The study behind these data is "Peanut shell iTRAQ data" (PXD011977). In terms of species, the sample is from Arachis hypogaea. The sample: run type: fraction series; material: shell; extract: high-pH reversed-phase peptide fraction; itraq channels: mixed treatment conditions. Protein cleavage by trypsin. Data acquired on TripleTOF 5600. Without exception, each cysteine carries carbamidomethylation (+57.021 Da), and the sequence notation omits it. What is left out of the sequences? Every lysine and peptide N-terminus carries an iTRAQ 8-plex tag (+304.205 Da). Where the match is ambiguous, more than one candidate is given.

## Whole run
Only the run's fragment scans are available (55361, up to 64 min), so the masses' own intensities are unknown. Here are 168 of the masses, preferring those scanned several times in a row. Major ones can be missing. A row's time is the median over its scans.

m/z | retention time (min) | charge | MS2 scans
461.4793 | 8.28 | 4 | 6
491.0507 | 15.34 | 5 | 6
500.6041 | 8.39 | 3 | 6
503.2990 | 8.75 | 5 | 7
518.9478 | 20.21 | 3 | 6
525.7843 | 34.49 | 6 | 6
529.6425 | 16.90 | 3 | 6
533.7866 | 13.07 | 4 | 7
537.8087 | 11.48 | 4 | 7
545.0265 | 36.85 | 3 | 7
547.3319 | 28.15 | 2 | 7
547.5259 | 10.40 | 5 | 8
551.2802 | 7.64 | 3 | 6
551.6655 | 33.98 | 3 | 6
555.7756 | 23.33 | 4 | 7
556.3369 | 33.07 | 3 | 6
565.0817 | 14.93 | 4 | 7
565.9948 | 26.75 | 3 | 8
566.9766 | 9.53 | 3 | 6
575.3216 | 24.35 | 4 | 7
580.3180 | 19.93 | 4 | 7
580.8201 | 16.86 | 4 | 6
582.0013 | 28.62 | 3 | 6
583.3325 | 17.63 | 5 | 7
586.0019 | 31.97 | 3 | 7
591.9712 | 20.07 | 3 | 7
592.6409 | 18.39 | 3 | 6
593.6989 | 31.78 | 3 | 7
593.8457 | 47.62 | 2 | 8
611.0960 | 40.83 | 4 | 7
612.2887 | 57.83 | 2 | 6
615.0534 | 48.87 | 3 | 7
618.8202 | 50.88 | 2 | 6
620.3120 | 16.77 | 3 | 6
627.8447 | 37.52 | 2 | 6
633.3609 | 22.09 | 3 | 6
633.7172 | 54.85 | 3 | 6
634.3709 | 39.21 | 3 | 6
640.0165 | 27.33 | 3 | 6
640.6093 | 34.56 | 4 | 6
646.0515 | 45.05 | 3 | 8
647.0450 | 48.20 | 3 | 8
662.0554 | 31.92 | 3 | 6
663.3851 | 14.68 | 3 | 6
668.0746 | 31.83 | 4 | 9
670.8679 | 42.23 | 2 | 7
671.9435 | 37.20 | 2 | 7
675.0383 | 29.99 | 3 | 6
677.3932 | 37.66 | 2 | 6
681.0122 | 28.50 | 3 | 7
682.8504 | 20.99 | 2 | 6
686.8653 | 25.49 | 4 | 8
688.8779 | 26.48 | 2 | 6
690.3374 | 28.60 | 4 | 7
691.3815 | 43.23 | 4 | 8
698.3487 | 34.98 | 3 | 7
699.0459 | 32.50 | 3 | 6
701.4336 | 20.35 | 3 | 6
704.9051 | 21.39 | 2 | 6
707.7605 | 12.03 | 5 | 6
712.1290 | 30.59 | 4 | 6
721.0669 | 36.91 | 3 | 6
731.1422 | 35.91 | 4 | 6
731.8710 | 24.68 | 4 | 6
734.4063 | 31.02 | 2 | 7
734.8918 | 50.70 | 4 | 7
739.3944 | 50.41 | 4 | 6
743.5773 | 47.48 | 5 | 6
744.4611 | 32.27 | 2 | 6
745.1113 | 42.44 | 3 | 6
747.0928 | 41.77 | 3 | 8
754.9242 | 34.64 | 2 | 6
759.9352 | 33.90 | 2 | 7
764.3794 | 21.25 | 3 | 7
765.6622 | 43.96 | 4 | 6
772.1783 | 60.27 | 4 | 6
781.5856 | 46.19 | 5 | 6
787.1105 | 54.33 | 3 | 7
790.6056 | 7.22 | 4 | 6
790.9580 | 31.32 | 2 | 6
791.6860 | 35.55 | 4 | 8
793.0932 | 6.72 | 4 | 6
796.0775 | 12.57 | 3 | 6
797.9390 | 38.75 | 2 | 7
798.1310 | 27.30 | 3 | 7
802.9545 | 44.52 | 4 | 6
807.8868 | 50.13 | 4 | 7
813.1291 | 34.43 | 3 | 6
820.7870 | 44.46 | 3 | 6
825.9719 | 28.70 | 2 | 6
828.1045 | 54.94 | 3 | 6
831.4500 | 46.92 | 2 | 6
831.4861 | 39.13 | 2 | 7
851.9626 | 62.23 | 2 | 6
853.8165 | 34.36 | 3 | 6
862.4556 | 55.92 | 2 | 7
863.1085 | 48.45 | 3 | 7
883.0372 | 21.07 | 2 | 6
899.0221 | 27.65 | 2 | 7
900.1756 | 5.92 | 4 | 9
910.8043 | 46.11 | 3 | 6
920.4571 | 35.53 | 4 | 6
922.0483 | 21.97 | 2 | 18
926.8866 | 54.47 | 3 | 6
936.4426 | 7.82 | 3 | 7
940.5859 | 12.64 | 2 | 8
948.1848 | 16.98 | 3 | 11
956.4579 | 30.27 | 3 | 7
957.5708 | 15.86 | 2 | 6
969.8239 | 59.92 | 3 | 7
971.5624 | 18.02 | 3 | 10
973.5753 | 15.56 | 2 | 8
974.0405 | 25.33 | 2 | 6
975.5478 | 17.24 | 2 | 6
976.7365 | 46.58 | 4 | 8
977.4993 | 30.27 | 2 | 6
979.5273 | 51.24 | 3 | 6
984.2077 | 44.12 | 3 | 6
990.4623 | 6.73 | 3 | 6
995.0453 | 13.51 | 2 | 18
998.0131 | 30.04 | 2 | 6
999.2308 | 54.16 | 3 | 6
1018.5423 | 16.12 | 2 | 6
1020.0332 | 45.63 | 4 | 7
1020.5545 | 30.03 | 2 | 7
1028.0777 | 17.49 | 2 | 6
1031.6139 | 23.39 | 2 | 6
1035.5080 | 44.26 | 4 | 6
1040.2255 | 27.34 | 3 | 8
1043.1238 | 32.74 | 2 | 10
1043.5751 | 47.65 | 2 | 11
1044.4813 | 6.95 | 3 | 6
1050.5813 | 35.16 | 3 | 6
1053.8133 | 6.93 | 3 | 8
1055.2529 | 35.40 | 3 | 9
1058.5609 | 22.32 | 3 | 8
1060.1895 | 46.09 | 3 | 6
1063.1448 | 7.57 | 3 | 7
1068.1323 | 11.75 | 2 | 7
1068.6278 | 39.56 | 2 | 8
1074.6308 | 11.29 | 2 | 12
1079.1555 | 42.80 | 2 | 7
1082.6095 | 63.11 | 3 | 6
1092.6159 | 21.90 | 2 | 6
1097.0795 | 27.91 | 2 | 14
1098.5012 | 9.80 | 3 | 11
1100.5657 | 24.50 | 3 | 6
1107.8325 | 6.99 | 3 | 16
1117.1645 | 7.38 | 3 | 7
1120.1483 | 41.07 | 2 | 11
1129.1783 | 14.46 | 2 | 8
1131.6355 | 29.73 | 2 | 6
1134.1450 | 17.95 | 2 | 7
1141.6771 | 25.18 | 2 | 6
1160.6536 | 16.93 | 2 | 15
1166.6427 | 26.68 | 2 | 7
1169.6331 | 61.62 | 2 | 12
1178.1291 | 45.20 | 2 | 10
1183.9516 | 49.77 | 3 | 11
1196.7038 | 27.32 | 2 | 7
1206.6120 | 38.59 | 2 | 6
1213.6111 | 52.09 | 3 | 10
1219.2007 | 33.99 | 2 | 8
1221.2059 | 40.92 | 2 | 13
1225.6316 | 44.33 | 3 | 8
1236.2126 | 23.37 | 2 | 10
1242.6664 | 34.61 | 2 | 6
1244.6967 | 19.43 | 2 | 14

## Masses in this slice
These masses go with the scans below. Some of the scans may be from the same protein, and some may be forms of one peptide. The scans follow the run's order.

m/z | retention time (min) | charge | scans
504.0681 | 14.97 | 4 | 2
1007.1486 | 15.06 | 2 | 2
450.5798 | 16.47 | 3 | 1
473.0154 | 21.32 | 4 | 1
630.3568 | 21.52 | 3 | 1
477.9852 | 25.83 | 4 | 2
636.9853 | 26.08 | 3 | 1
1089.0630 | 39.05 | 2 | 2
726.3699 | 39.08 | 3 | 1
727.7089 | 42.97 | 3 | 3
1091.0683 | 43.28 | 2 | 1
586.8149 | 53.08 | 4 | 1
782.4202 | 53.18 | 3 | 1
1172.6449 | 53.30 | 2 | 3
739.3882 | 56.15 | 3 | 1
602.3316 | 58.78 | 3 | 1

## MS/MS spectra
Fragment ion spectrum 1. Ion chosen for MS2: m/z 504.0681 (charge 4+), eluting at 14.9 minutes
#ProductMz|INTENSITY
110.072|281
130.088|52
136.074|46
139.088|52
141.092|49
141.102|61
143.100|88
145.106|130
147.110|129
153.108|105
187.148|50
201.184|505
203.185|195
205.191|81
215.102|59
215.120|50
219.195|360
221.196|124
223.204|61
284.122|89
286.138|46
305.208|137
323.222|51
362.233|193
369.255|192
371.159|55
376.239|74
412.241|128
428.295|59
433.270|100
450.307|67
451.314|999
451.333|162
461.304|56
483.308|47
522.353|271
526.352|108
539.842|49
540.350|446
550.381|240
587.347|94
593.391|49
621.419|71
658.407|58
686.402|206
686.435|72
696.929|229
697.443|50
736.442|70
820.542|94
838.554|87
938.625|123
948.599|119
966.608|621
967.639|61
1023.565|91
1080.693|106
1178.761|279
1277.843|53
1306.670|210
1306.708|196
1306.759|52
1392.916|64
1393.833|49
Ranking:
* KTQLVVDAVK (99%)
Protein: Uncharacterized protein (Ahy_A05g021779, A0A445CYG4)
Peak labels: 451.314 [y_1] | 550.381 [y_2] | 621.419 [y_3] | 736.442 [y_4] | 369.255 [b_1^2+] | 838.554 [b_2] | 966.608 [b_3] | 540.350 [b_4^2+] | 1178.761 [b_5] | 696.929 [b_7^2+] | 820.542 [b_2-H2O] | 948.599 [b_3-H2O] | 938.625 [a_3] | 286.138 [internal-VDA] | 305.208 [tag ion]

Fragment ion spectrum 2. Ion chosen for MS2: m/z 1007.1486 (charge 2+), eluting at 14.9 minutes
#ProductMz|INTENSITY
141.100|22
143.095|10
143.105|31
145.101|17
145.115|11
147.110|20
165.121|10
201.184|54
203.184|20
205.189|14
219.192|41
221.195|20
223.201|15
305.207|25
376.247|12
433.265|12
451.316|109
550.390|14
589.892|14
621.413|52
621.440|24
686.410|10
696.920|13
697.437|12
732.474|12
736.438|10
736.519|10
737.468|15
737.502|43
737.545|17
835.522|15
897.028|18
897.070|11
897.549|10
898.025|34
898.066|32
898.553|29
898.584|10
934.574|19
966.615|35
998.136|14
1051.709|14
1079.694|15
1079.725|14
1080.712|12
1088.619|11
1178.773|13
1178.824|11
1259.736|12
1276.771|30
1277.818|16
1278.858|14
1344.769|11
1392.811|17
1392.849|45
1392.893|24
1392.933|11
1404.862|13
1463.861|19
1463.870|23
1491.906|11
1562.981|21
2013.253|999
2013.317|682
The same neutral mass as scan 1, in a different charge state and at about the same time. The peaks in common include scan 1's b_3, b_5, b_7^2+, y_1, y_2, y_3 and y_4.
Ranking:
* KTQLVVDAVK (99%)
Protein: Uncharacterized protein (Ahy_A05g021779, A0A445CYG4)
Peak labels: 451.316 [y_1] | 550.390 [y_2] | 621.413 [y_3] | 736.438 [y_4] | 835.522 [y_5] | 934.574 [y_6] | 1276.771 [y_9] | 737.502 [b_1] | 966.615 [b_3] | 1079.694 [b_4] | 1178.773 [b_5] | 589.892 [b_5^2+] | 1277.818 [b_6] | 1392.849 [b_7] | 696.920 [b_7^2+] | 1463.870 [b_8] | 1562.981 [b_9] | 1259.736 [y_9-NH3] | 1051.709 [a_4] | 998.136 [precursor-H2O^2+]

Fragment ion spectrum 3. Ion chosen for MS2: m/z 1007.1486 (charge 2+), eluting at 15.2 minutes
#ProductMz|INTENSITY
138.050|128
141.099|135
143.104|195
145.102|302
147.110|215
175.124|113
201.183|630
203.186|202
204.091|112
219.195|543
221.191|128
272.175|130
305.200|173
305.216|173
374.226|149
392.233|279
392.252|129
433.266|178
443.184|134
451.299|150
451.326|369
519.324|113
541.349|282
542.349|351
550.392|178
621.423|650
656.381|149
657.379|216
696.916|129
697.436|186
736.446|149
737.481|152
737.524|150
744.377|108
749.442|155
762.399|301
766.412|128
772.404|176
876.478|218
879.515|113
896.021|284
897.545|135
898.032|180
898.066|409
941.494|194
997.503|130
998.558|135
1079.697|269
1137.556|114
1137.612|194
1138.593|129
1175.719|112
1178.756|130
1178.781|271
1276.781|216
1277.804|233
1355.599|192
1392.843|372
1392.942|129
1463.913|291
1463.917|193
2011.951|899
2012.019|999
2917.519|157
The same precursor as scan 2 and at about the same time. Shared peaks include scan 2's b_4, b_5, b_7, y_1, y_2, y_3, y_4 and y_9.
Ranking:
* KTQLVVDAVK (99%)
Protein: Uncharacterized protein (Ahy_A05g021779, A0A445CYG4)
Peak labels: 451.326 [y_1] | 550.392 [y_2] | 621.423 [y_3] | 736.446 [y_4] | 1175.719 [y_8] | 1276.781 [y_9] | 737.524 [b_1] | 1079.697 [b_4] | 1178.781 [b_5] | 1392.843 [b_7] | 1463.913 [b_8]

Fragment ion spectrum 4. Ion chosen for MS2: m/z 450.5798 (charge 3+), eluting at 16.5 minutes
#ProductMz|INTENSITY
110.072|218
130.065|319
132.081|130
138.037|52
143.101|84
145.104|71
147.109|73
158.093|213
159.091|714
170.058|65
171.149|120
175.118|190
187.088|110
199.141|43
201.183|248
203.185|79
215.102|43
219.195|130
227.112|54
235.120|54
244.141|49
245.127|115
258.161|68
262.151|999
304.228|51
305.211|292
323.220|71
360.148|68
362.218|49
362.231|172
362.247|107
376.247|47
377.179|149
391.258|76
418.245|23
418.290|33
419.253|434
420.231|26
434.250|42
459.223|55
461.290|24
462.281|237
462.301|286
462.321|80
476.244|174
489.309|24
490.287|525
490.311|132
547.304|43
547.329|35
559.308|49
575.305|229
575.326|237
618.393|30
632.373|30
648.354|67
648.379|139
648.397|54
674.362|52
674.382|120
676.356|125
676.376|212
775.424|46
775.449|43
Ranking:
* GGAWVVVDSR (99%)
Protein: Uncharacterized protein (Ahy_A07g033568, A0A445C9V3)
Peak labels: 175.118 [y_1] | 262.151 [y_2] | 377.179 [y_3] | 476.244 [y_4] | 575.305 [y_5] | 674.382 [y_6] | 362.231 [b_1] | 419.253 [b_2] | 490.287 [b_3] | 676.376 [b_4] | 775.449 [b_5] | 158.093 [y_1-NH3] | 244.141 [y_2-H2O] | 245.127 [y_2-NH3] | 360.148 [y_3-NH3] | 459.223 [y_4-NH3] | 391.258 [a_2] | 462.301 [a_3] | 648.379 [a_4] | 215.102 [internal-VD] | 159.091 [immonium W] | 305.211 [tag ion]

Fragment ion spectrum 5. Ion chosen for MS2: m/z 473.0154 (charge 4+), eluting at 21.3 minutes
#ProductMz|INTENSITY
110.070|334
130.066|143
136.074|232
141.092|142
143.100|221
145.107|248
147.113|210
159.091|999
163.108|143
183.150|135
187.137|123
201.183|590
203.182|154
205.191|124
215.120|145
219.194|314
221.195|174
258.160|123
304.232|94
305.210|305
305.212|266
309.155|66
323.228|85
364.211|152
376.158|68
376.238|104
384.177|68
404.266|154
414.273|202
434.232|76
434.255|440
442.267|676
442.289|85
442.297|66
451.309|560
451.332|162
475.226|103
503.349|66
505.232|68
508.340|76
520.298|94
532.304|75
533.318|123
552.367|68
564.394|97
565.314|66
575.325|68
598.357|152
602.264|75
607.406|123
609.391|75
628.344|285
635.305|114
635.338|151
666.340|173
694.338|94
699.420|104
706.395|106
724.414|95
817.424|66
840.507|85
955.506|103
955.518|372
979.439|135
Ranking:
* HWVLDPIDGTK (99%)
Protein: 3'(2'),5'-bisphosphate nucleotidase (Ahy_B03g062042, A0A444ZSZ3)
Peak labels: 552.367 [y_2] | 609.391 [y_3] | 724.414 [y_4] | 442.267 [b_1] | 628.344 [b_2] | 364.211 [b_3^2+] | 840.507 [b_4] | 955.518 [b_5] | 706.395 [y_4-H2O] | 414.273 [a_1] | 699.420 [a_3] | 110.070 [immonium H] | 159.091 [immonium W] | 305.212 [tag ion]

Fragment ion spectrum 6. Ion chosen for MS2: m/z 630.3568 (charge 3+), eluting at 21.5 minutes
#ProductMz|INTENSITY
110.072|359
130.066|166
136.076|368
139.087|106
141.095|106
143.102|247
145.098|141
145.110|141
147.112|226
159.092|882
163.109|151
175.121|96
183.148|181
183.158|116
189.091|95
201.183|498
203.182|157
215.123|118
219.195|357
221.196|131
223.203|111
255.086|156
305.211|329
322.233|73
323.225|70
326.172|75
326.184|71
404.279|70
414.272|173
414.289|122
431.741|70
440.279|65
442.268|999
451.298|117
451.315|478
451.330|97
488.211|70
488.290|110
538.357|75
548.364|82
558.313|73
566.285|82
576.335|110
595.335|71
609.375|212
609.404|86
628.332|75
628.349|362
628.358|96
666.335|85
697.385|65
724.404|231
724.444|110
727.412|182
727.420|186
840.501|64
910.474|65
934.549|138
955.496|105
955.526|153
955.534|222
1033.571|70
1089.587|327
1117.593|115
Same neutral mass as scan 5, in a different charge state and at about the same time. Shared peaks include that scan's b_1, b_2, b_4, b_5 and y_4.
Ranking:
* HWVLDPIDGTK (99%)
Protein: 3'(2'),5'-bisphosphate nucleotidase (Ahy_B03g062042, A0A444ZSZ3)
Peak labels: 451.315 [y_1] | 724.404 [y_4] | 934.549 [y_6] | 442.268 [b_1] | 628.349 [b_2] | 727.420 [b_3] | 840.501 [b_4] | 955.526 [b_5] | 414.272 [a_1] | 326.172 [internal-LDP] | 110.072 [immonium H] | 159.092 [immonium W] | 305.211 [tag ion]

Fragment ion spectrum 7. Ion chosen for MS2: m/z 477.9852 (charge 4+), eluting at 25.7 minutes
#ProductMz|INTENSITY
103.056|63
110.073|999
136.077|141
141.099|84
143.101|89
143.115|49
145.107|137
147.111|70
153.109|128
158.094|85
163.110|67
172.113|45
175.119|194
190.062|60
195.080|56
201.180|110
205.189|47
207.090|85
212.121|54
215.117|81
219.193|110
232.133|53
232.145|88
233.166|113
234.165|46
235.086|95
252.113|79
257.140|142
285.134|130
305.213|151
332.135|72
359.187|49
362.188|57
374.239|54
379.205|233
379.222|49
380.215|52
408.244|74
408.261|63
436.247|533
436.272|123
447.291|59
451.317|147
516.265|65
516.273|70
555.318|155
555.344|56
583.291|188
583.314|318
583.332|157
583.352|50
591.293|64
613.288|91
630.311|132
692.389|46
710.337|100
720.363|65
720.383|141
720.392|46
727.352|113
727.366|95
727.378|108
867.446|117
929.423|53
Ranking:
* MFHFISDPNHFGR (99%)
Protein: Uncharacterized protein (Ahy_A05g021779, A0A445CYG4)
Peak labels: 175.119 [y_1] | 232.145 [y_2] | 379.205 [y_3] | 516.265 [y_4] | 630.311 [y_5] | 727.366 [y_6] | 929.423 [y_8] | 436.247 [b_1] | 583.314 [b_2] | 720.383 [b_3] | 867.446 [b_4] | 158.094 [y_1-NH3] | 215.117 [y_2-NH3] | 362.188 [y_3-NH3] | 613.288 [y_5-NH3] | 710.337 [y_6-NH3] | 408.261 [a_1] | 555.318 [a_2] | 692.389 [a_3] | 257.140 [internal-FH-CO] | 285.134 [internal-FH] | 110.073 [immonium H] | 305.213 [tag ion]

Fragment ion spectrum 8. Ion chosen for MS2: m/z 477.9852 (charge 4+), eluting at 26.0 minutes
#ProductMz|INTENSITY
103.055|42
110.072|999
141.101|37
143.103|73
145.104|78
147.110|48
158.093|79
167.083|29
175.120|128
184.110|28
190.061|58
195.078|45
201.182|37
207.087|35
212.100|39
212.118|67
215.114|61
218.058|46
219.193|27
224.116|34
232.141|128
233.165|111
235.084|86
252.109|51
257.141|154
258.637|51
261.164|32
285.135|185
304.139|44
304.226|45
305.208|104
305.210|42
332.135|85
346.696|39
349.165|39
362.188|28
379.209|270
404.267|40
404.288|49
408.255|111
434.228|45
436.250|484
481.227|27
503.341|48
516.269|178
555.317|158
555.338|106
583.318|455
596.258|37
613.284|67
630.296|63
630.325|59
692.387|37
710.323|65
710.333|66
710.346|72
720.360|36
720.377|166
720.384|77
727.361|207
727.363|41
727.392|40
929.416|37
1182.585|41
Same precursor as scan 7 and at about the same time. The peaks in common include scan 7's b_2, b_3, y_1, y_2, y_3, y_4, y_6 and y_8.
Ranking:
* MFHFISDPNHFGR (99%)
Protein: Uncharacterized protein (Ahy_A05g021779, A0A445CYG4)
Peak labels: 175.120 [y_1] | 232.141 [y_2] | 379.209 [y_3] | 516.269 [y_4] | 258.637 [y_4^2+] | 727.363 [y_6] | 929.416 [y_8] | 436.250 [b_1] | 583.318 [b_2] | 720.384 [b_3] | 434.228 [b_4^2+] | 1182.585 [b_7] | 158.093 [y_1-NH3] | 215.114 [y_2-NH3] | 362.188 [y_3-NH3] | 613.284 [y_5-NH3] | 710.333 [y_6-NH3] | 408.255 [a_1] | 555.317 [a_2] | 692.387 [a_3] | 224.116 [internal-NH-CO] | 252.109 [internal-NH] | 257.141 [internal-FH-CO] | 285.135 [internal-FH] | 110.072 [immonium H] | 305.210 [tag ion]

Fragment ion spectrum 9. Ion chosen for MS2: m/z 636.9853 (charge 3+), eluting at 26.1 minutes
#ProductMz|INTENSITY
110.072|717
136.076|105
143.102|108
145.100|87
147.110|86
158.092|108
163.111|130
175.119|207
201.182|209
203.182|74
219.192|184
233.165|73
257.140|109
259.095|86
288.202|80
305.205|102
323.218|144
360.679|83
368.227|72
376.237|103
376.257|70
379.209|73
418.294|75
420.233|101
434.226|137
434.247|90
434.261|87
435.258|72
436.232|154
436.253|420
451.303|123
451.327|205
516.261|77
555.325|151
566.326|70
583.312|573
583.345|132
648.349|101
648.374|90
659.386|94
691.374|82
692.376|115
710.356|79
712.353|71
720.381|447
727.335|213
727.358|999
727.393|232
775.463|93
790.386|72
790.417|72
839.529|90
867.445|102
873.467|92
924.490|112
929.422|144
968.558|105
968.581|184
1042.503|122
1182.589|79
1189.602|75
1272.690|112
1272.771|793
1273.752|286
Same neutral mass as scan 7, at another charge and at about the same time. Recurring here: that scan's b_2, b_3, b_4, y_1, y_3, y_4, y_6 and y_8.
Ranking:
* MFHFISDPNHFGR (99%)
Protein: Uncharacterized protein (Ahy_A05g021779, A0A445CYG4)
Peak labels: 175.119 [y_1] | 379.209 [y_3] | 516.261 [y_4] | 727.358 [y_6] | 929.422 [y_8] | 1042.503 [y_9] | 436.253 [b_1] | 583.312 [b_2] | 720.381 [b_3] | 867.445 [b_4] | 434.226 [b_4^2+] | 1182.589 [b_7] | 158.092 [y_1-NH3] | 555.325 [a_2] | 692.376 [a_3] | 110.072 [immonium H]

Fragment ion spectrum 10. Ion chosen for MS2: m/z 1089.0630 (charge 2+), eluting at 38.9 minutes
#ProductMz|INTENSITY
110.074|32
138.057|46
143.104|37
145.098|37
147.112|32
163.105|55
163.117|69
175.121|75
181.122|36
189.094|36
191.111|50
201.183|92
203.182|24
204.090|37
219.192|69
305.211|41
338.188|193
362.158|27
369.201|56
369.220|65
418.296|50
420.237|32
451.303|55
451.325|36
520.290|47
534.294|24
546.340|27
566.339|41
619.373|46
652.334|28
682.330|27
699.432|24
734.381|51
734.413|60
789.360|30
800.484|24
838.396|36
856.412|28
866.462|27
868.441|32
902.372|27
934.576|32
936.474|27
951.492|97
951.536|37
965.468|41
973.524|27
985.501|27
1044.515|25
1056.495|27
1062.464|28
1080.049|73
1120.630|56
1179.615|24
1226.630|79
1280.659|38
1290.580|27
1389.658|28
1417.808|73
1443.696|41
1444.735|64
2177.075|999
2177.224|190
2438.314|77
Ranking:
* TNVDYTIDLLNASDYR (99%)
Protein: Uncharacterized protein (Ahy_A07g033568, A0A445C9V3)
Peak labels: 175.121 [y_1] | 338.188 [y_2] | 838.396 [y_7] | 951.492 [y_8] | 1179.615 [y_10] | 1280.659 [y_11] | 1443.696 [y_12] | 619.373 [b_3] | 734.413 [b_4] | 1226.630 [b_8] | 1080.049 [precursor-H2O^2+]

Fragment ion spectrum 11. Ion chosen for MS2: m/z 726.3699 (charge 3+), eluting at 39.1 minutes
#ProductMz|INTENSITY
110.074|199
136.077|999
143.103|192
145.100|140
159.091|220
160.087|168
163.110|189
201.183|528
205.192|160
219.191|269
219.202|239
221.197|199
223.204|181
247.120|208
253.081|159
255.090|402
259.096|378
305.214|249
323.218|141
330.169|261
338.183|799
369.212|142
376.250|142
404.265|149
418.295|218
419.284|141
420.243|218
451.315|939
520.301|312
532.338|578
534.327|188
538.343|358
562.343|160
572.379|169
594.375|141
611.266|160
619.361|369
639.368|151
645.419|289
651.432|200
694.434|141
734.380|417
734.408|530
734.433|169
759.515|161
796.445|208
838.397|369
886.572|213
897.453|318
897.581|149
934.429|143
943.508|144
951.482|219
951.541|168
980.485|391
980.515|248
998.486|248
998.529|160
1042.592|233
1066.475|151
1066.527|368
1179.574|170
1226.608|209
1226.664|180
The same neutral mass as scan 10, in a different charge state and at about the same time. The peaks in common include scan 10's b_3, b_4, b_8, y_2, y_7 and y_8.
Ranking:
* TNVDYTIDLLNASDYR (99%)
Protein: Uncharacterized protein (Ahy_A07g033568, A0A445C9V3)
Peak labels: 338.183 [y_2] | 611.266 [y_5] | 838.397 [y_7] | 951.482 [y_8] | 1066.527 [y_9] | 1179.574 [y_10] | 520.301 [b_2] | 619.361 [b_3] | 734.408 [b_4] | 897.453 [b_5] | 998.529 [b_6] | 1226.608 [b_8] | 980.485 [b_6-H2O] | 136.077 [immonium Y]

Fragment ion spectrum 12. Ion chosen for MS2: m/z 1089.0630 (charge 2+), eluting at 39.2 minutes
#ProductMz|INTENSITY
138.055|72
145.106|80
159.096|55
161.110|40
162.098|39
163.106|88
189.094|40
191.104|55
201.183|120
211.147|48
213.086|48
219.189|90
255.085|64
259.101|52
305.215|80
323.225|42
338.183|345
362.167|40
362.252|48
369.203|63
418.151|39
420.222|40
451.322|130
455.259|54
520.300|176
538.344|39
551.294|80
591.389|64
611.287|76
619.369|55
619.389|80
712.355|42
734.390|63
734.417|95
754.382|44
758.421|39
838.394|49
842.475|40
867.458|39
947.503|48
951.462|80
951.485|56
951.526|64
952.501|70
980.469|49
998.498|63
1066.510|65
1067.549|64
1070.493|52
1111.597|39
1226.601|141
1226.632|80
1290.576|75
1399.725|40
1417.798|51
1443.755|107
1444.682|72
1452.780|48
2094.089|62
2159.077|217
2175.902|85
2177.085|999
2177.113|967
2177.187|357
The same precursor as scan 10 and at about the same time. Recurring here: that scan's b_3, b_8, y_2, y_7 and y_8.
Ranking:
* TNVDYTIDLLNASDYR (99%)
Protein: Uncharacterized protein (Ahy_A07g033568, A0A445C9V3)
Peak labels: 338.183 [y_2] | 611.287 [y_5] | 838.394 [y_7] | 951.485 [y_8] | 1066.510 [y_9] | 520.300 [b_2] | 619.369 [b_3] | 734.390 [b_4] | 998.498 [b_6] | 1111.597 [b_7] | 1226.632 [b_8] | 1452.780 [b_10] | 2177.085 [precursor]

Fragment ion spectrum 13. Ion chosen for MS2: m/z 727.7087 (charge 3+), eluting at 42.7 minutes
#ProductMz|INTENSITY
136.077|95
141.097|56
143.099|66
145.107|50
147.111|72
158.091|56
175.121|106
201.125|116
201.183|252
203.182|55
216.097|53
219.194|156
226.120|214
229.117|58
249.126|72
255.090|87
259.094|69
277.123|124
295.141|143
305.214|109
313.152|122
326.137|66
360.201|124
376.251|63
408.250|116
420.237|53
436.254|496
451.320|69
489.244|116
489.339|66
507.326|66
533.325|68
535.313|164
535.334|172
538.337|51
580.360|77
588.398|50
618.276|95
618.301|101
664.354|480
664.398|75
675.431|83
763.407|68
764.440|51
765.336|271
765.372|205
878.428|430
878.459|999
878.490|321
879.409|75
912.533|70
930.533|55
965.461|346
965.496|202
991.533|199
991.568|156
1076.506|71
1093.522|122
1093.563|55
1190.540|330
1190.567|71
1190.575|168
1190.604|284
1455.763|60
Ranking:
* MVEVDIPQSLFEEQGR (99%)
Protein: peptidylprolyl isomerase (Ahy_B07g088718, A0A444YFA4)
Peak labels: 175.121 [y_1] | 360.201 [y_3] | 489.244 [y_4] | 618.276 [y_5] | 878.428 [y_7] | 965.461 [y_8] | 1093.522 [y_9] | 1190.575 [y_10] | 436.254 [b_1] | 535.313 [b_2] | 664.354 [b_3] | 878.459 [b_5] | 991.533 [b_6] | 158.091 [y_1-NH3] | 1076.506 [y_9-NH3] | 507.326 [a_2] | 216.097 [internal-QS] | 229.117 [internal-VE] | 295.141 [internal-PQS-H2O] | 313.152 [internal-PQS]

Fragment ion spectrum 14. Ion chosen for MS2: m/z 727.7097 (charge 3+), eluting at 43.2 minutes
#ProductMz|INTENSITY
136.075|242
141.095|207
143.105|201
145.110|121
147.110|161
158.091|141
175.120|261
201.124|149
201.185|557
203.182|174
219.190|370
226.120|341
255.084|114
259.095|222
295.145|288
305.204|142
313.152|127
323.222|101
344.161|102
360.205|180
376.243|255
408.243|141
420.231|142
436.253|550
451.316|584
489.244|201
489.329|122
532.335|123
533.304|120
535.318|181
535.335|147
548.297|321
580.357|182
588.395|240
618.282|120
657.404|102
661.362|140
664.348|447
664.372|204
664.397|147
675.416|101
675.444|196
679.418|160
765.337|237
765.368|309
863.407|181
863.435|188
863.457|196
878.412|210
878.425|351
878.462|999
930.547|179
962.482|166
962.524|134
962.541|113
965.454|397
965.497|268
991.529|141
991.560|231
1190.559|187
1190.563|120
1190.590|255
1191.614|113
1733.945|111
The same precursor as scan 13. Recurring here: that scan's b_6, y_1, y_3, y_4, y_5, y_7, y_8 and y_10.
Ranking:
* MVEVDIPQSLFEEQGR (99%)
Protein: peptidylprolyl isomerase (Ahy_B07g088718, A0A444YFA4)
Peak labels: 175.120 [y_1] | 360.205 [y_3] | 489.244 [y_4] | 618.282 [y_5] | 878.425 [y_7] | 965.454 [y_8] | 1190.590 [y_10] | 436.253 [b_1] | 535.318 [b_2] | 664.372 [b_3] | 878.462 [b_5] | 991.529 [b_6] | 158.091 [y_1-NH3] | 313.152 [internal-PQS]

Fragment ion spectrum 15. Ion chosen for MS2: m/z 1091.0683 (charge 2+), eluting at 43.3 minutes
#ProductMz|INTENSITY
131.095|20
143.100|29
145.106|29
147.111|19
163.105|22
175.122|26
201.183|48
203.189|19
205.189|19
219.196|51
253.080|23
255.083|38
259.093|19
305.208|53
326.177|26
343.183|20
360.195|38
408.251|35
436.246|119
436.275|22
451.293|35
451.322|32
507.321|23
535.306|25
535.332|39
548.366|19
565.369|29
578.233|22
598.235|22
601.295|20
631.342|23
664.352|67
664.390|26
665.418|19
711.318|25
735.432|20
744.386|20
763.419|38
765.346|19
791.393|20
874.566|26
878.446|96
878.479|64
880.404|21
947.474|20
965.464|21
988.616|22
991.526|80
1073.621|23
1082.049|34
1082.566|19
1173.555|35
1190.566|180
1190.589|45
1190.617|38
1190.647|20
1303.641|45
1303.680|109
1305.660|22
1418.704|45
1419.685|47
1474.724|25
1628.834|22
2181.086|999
Same neutral mass as scan 14, at another charge and at about the same time. Recurring here: scan 14's b_1, b_2, b_5, b_6, y_1, y_3, y_8 and y_10.
Ranking:
* MVEVDIPQSLFEEQGR (99%)
Protein: peptidylprolyl isomerase (Ahy_B07g088718, A0A444YFA4)
Peak labels: 175.122 [y_1] | 360.195 [y_3] | 765.346 [y_6] | 965.464 [y_8] | 1190.589 [y_10] | 1303.641 [y_11] | 1418.704 [y_12] | 436.246 [b_1] | 535.332 [b_2] | 664.352 [b_3] | 763.419 [b_4] | 878.446 [b_5] | 991.526 [b_6] | 1303.680 [b_9] | 947.474 [y_8-H2O] | 1173.555 [y_10-NH3] | 408.251 [a_1] | 507.321 [a_2] | 735.432 [a_4] | 1082.049 [precursor-H2O^2+] | 1082.566 [precursor-NH3^2+] | 2181.086 [precursor] | 305.208 [tag ion]

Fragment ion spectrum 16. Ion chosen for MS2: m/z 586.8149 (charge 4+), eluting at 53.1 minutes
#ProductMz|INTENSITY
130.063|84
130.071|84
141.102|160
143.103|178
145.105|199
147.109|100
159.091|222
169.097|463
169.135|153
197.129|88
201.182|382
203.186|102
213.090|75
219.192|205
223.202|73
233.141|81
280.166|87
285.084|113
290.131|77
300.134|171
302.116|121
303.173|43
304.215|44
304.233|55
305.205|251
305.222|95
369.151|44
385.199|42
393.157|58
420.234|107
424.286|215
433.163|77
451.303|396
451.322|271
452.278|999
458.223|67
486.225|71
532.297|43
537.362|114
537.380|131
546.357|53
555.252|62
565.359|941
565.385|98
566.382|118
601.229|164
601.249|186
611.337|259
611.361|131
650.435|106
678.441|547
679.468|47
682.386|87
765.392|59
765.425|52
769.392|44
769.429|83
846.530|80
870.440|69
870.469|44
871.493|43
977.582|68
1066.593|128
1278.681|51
Ranking:
* FLLPAMWDPVTSACK (99%)
Protein: Protein EXORDIUM-like 2 (Ahy_B10g101235, A0A444WZ15)
Peak labels: 451.322 [y_1] | 611.337 [y_2] | 682.386 [y_3] | 769.429 [y_4] | 870.469 [y_5] | 1066.593 [y_7] | 452.278 [b_1] | 565.359 [b_2] | 678.441 [b_3] | 846.530 [b_5] | 977.582 [b_6] | 1278.681 [b_8] | 424.286 [a_1] | 537.362 [a_2] | 141.102 [internal-PA-CO] | 169.097 [internal-PA] | 169.135 [internal-PV-CO] | 197.129 [internal-PV] | 159.091 [immonium W]

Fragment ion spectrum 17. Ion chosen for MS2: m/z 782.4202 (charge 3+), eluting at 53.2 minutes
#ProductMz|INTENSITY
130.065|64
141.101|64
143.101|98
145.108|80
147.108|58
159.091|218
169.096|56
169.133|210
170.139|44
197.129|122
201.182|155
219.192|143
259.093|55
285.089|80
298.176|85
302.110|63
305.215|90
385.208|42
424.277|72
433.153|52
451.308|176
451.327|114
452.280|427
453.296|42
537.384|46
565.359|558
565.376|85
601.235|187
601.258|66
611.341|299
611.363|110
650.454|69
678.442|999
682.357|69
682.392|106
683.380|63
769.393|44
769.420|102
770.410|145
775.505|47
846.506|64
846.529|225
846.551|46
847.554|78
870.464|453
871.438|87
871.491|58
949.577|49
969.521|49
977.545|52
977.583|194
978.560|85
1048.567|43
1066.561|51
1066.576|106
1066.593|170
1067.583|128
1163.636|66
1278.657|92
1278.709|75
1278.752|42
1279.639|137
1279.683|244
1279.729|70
Ranking:
* FLLPAMWDPVTSACK isolated at M+1 (99%)
Protein: Protein EXORDIUM-like 2 (Ahy_B10g101235, A0A444WZ15)
Peak labels: 451.327 [y_1] | 611.341 [y_2] | 682.392 [y_3] | 769.420 [y_4] | 385.208 [y_4^2+] | 870.464 [y_5] | 969.521 [y_6] | 1066.593 [y_7] | 452.280 [b_1] | 565.359 [b_2] | 678.442 [b_3] | 775.505 [b_4] | 846.529 [b_5] | 977.583 [b_6] | 1163.636 [b_7] | 1278.709 [b_8] | 1048.567 [y_7-H2O] | 650.454 [a_3] | 949.577 [a_6] | 141.101 [internal-PA-CO] | 169.096 [internal-PA] | 169.133 [internal-PV-CO] | 197.129 [internal-PV] | 298.176 [internal-PVT] | 433.153 [internal-MWD] | 159.091 [immonium W]

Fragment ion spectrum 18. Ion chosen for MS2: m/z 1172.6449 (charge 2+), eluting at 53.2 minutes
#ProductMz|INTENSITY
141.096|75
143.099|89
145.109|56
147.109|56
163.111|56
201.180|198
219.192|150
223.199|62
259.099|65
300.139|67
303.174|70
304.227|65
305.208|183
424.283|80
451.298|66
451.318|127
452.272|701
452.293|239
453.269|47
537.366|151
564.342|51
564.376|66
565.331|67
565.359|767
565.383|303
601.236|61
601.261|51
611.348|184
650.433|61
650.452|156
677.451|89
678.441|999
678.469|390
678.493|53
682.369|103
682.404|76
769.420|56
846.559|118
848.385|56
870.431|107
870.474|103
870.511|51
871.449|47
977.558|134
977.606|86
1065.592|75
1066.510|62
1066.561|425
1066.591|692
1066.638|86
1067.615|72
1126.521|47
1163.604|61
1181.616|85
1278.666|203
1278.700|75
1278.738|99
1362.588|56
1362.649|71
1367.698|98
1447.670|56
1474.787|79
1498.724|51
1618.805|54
Same neutral mass as scan 16, in a different charge state and at about the same time. The peaks in common include that scan's b_2, b_3, b_8, y_1, y_2, y_4, y_5 and y_7.
Ranking:
* FLLPAMWDPVTSACK (99%)
Protein: Protein EXORDIUM-like 2 (Ahy_B10g101235, A0A444WZ15)
Peak labels: 451.318 [y_1] | 611.348 [y_2] | 769.420 [y_4] | 870.474 [y_5] | 1066.591 [y_7] | 1181.616 [y_8] | 1367.698 [y_9] | 1498.724 [y_10] | 565.359 [b_2] | 678.441 [b_3] | 1278.700 [b_8] | 1474.787 [b_10] | 1163.604 [y_8-H2O] | 424.283 [a_1] | 537.366 [a_2] | 650.452 [a_3] | 300.139 [internal-PAM]

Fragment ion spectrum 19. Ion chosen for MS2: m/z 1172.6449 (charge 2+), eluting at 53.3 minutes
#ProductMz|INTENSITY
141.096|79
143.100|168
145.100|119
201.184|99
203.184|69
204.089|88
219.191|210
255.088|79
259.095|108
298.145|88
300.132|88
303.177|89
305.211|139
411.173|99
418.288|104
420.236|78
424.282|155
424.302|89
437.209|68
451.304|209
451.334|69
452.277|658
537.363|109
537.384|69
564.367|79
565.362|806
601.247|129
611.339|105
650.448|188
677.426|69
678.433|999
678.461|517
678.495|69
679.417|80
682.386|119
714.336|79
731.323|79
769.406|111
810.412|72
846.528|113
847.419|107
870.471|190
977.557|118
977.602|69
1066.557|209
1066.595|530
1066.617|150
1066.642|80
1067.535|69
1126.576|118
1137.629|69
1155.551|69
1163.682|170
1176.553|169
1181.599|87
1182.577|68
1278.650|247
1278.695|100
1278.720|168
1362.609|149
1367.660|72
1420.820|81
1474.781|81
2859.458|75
The same precursor as scan 18 and at about the same time. Recurring here: scan 18's b_2, b_8, b_10, y_2, y_4, y_5, y_7 and y_8.
Ranking:
* FLLPAMWDPVTSACK (99%)
Protein: Protein EXORDIUM-like 2 (Ahy_B10g101235, A0A444WZ15)
Peak labels: 611.339 [y_2] | 682.386 [y_3] | 769.406 [y_4] | 870.471 [y_5] | 1066.595 [y_7] | 1181.599 [y_8] | 1367.660 [y_9] | 452.277 [b_1] | 565.362 [b_2] | 678.461 [b_3] | 846.528 [b_5] | 977.557 [b_6] | 1278.695 [b_8] | 1474.781 [b_10] | 424.282 [a_1] | 537.363 [a_2] | 650.448 [a_3] | 305.211 [tag ion]

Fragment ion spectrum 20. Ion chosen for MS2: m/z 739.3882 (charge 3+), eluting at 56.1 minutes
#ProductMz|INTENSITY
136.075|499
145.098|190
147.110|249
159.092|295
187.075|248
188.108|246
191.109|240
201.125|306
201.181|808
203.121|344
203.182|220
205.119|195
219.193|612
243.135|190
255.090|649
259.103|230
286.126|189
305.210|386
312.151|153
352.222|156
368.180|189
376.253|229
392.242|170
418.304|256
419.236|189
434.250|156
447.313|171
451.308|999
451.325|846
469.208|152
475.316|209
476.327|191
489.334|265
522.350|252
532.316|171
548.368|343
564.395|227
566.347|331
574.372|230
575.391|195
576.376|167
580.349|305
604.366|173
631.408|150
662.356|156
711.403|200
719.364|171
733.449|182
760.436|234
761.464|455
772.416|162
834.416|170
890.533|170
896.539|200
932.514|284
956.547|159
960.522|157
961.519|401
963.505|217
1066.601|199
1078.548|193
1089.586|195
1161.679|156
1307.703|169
Ranking:
* LGTLFGNSDNNQSIK (90%)
Protein: Uncharacterized protein (Ahy_B01g052184, A0A445ANT2)
Peak labels: 451.325 [y_1] | 662.356 [y_9^2+] | 418.304 [b_1] | 576.376 [b_3]

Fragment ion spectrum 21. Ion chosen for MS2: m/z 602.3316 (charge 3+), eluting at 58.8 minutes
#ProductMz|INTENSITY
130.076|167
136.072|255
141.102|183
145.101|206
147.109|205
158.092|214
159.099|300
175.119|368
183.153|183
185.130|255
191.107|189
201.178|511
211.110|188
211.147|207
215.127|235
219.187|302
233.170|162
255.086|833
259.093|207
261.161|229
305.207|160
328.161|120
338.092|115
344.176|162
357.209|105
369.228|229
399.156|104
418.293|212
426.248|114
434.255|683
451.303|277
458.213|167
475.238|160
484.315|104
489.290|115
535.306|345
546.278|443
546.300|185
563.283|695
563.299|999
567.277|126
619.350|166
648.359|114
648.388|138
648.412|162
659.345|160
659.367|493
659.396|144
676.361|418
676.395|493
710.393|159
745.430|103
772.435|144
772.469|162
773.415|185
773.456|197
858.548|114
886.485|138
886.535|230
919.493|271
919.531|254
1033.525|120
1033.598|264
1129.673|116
Ranking:
* EELPLFILANWR (99%)
Protein: Uncharacterized protein (Ahy_A07g033568, A0A445C9V3)
Peak labels: 175.119 [y_1] | 475.238 [y_3] | 546.278 [y_4] | 659.367 [y_5] | 772.435 [y_6] | 919.531 [y_7] | 1129.673 [y_9] | 434.255 [b_1] | 563.299 [b_2] | 676.395 [b_3] | 886.535 [b_5] | 1033.598 [b_6] | 158.092 [y_1-NH3] | 344.176 [y_2-NH3] | 458.213 [y_3-NH3] | 535.306 [a_2] | 648.388 [a_3]

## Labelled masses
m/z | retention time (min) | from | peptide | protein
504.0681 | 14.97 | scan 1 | KTQLVVDAVK | Uncharacterized protein (A0A445CYG4)
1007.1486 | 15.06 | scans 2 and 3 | KTQLVVDAVK | Uncharacterized protein (A0A445CYG4)
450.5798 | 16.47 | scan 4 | GGAWVVVDSR | Uncharacterized protein (A0A445C9V3)
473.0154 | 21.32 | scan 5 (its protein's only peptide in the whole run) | HWVLDPIDGTK | 3'(2'),5'-bisphosphate nucleotidase (A0A444ZSZ3) (rests on one peptide)
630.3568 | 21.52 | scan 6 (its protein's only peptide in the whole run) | HWVLDPIDGTK | 3'(2'),5'-bisphosphate nucleotidase (A0A444ZSZ3) (rests on one peptide)
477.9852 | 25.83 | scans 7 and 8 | MFHFISDPNHFGR | Uncharacterized protein (A0A445CYG4)
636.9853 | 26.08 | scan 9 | MFHFISDPNHFGR | Uncharacterized protein (A0A445CYG4)
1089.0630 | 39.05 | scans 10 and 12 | TNVDYTIDLLNASDYR | Uncharacterized protein (A0A445C9V3)
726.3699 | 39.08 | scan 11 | TNVDYTIDLLNASDYR | Uncharacterized protein (A0A445C9V3)
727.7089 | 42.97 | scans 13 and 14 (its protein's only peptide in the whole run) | MVEVDIPQSLFEEQGR | peptidylprolyl isomerase (A0A444YFA4) (rests on one peptide)
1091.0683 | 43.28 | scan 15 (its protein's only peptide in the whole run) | MVEVDIPQSLFEEQGR | peptidylprolyl isomerase (A0A444YFA4) (rests on one peptide)
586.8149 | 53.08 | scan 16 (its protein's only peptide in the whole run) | FLLPAMWDPVTSACK | Protein EXORDIUM-like 2 (A0A444WZ15) (rests on one peptide)
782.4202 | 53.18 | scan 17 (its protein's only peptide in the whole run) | FLLPAMWDPVTSACK isolated at M+1 | Protein EXORDIUM-like 2 (A0A444WZ15) (rests on one peptide)
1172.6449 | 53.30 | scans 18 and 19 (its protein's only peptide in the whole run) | FLLPAMWDPVTSACK | Protein EXORDIUM-like 2 (A0A444WZ15) (rests on one peptide)
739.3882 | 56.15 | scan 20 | LGTLFGNSDNNQSIK | Uncharacterized protein (A0A445ANT2)
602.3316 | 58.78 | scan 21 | EELPLFILANWR | Uncharacterized protein (A0A445C9V3)

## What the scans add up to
- Scans 1, 2, 3, 7, 8 and 9: 2 peptides of Uncharacterized protein (Ahy_A05g021779, A0A445CYG4). These scans cover residues 141-153 and 339-348 of its 362 residues.
- Scans 4, 10, 11, 12 and 21: 3 peptides of Uncharacterized protein (Ahy_A07g033568, A0A445C9V3). These scans cover residues 516-531, 1958-1969 and 2012-2021 of its 2263 residues.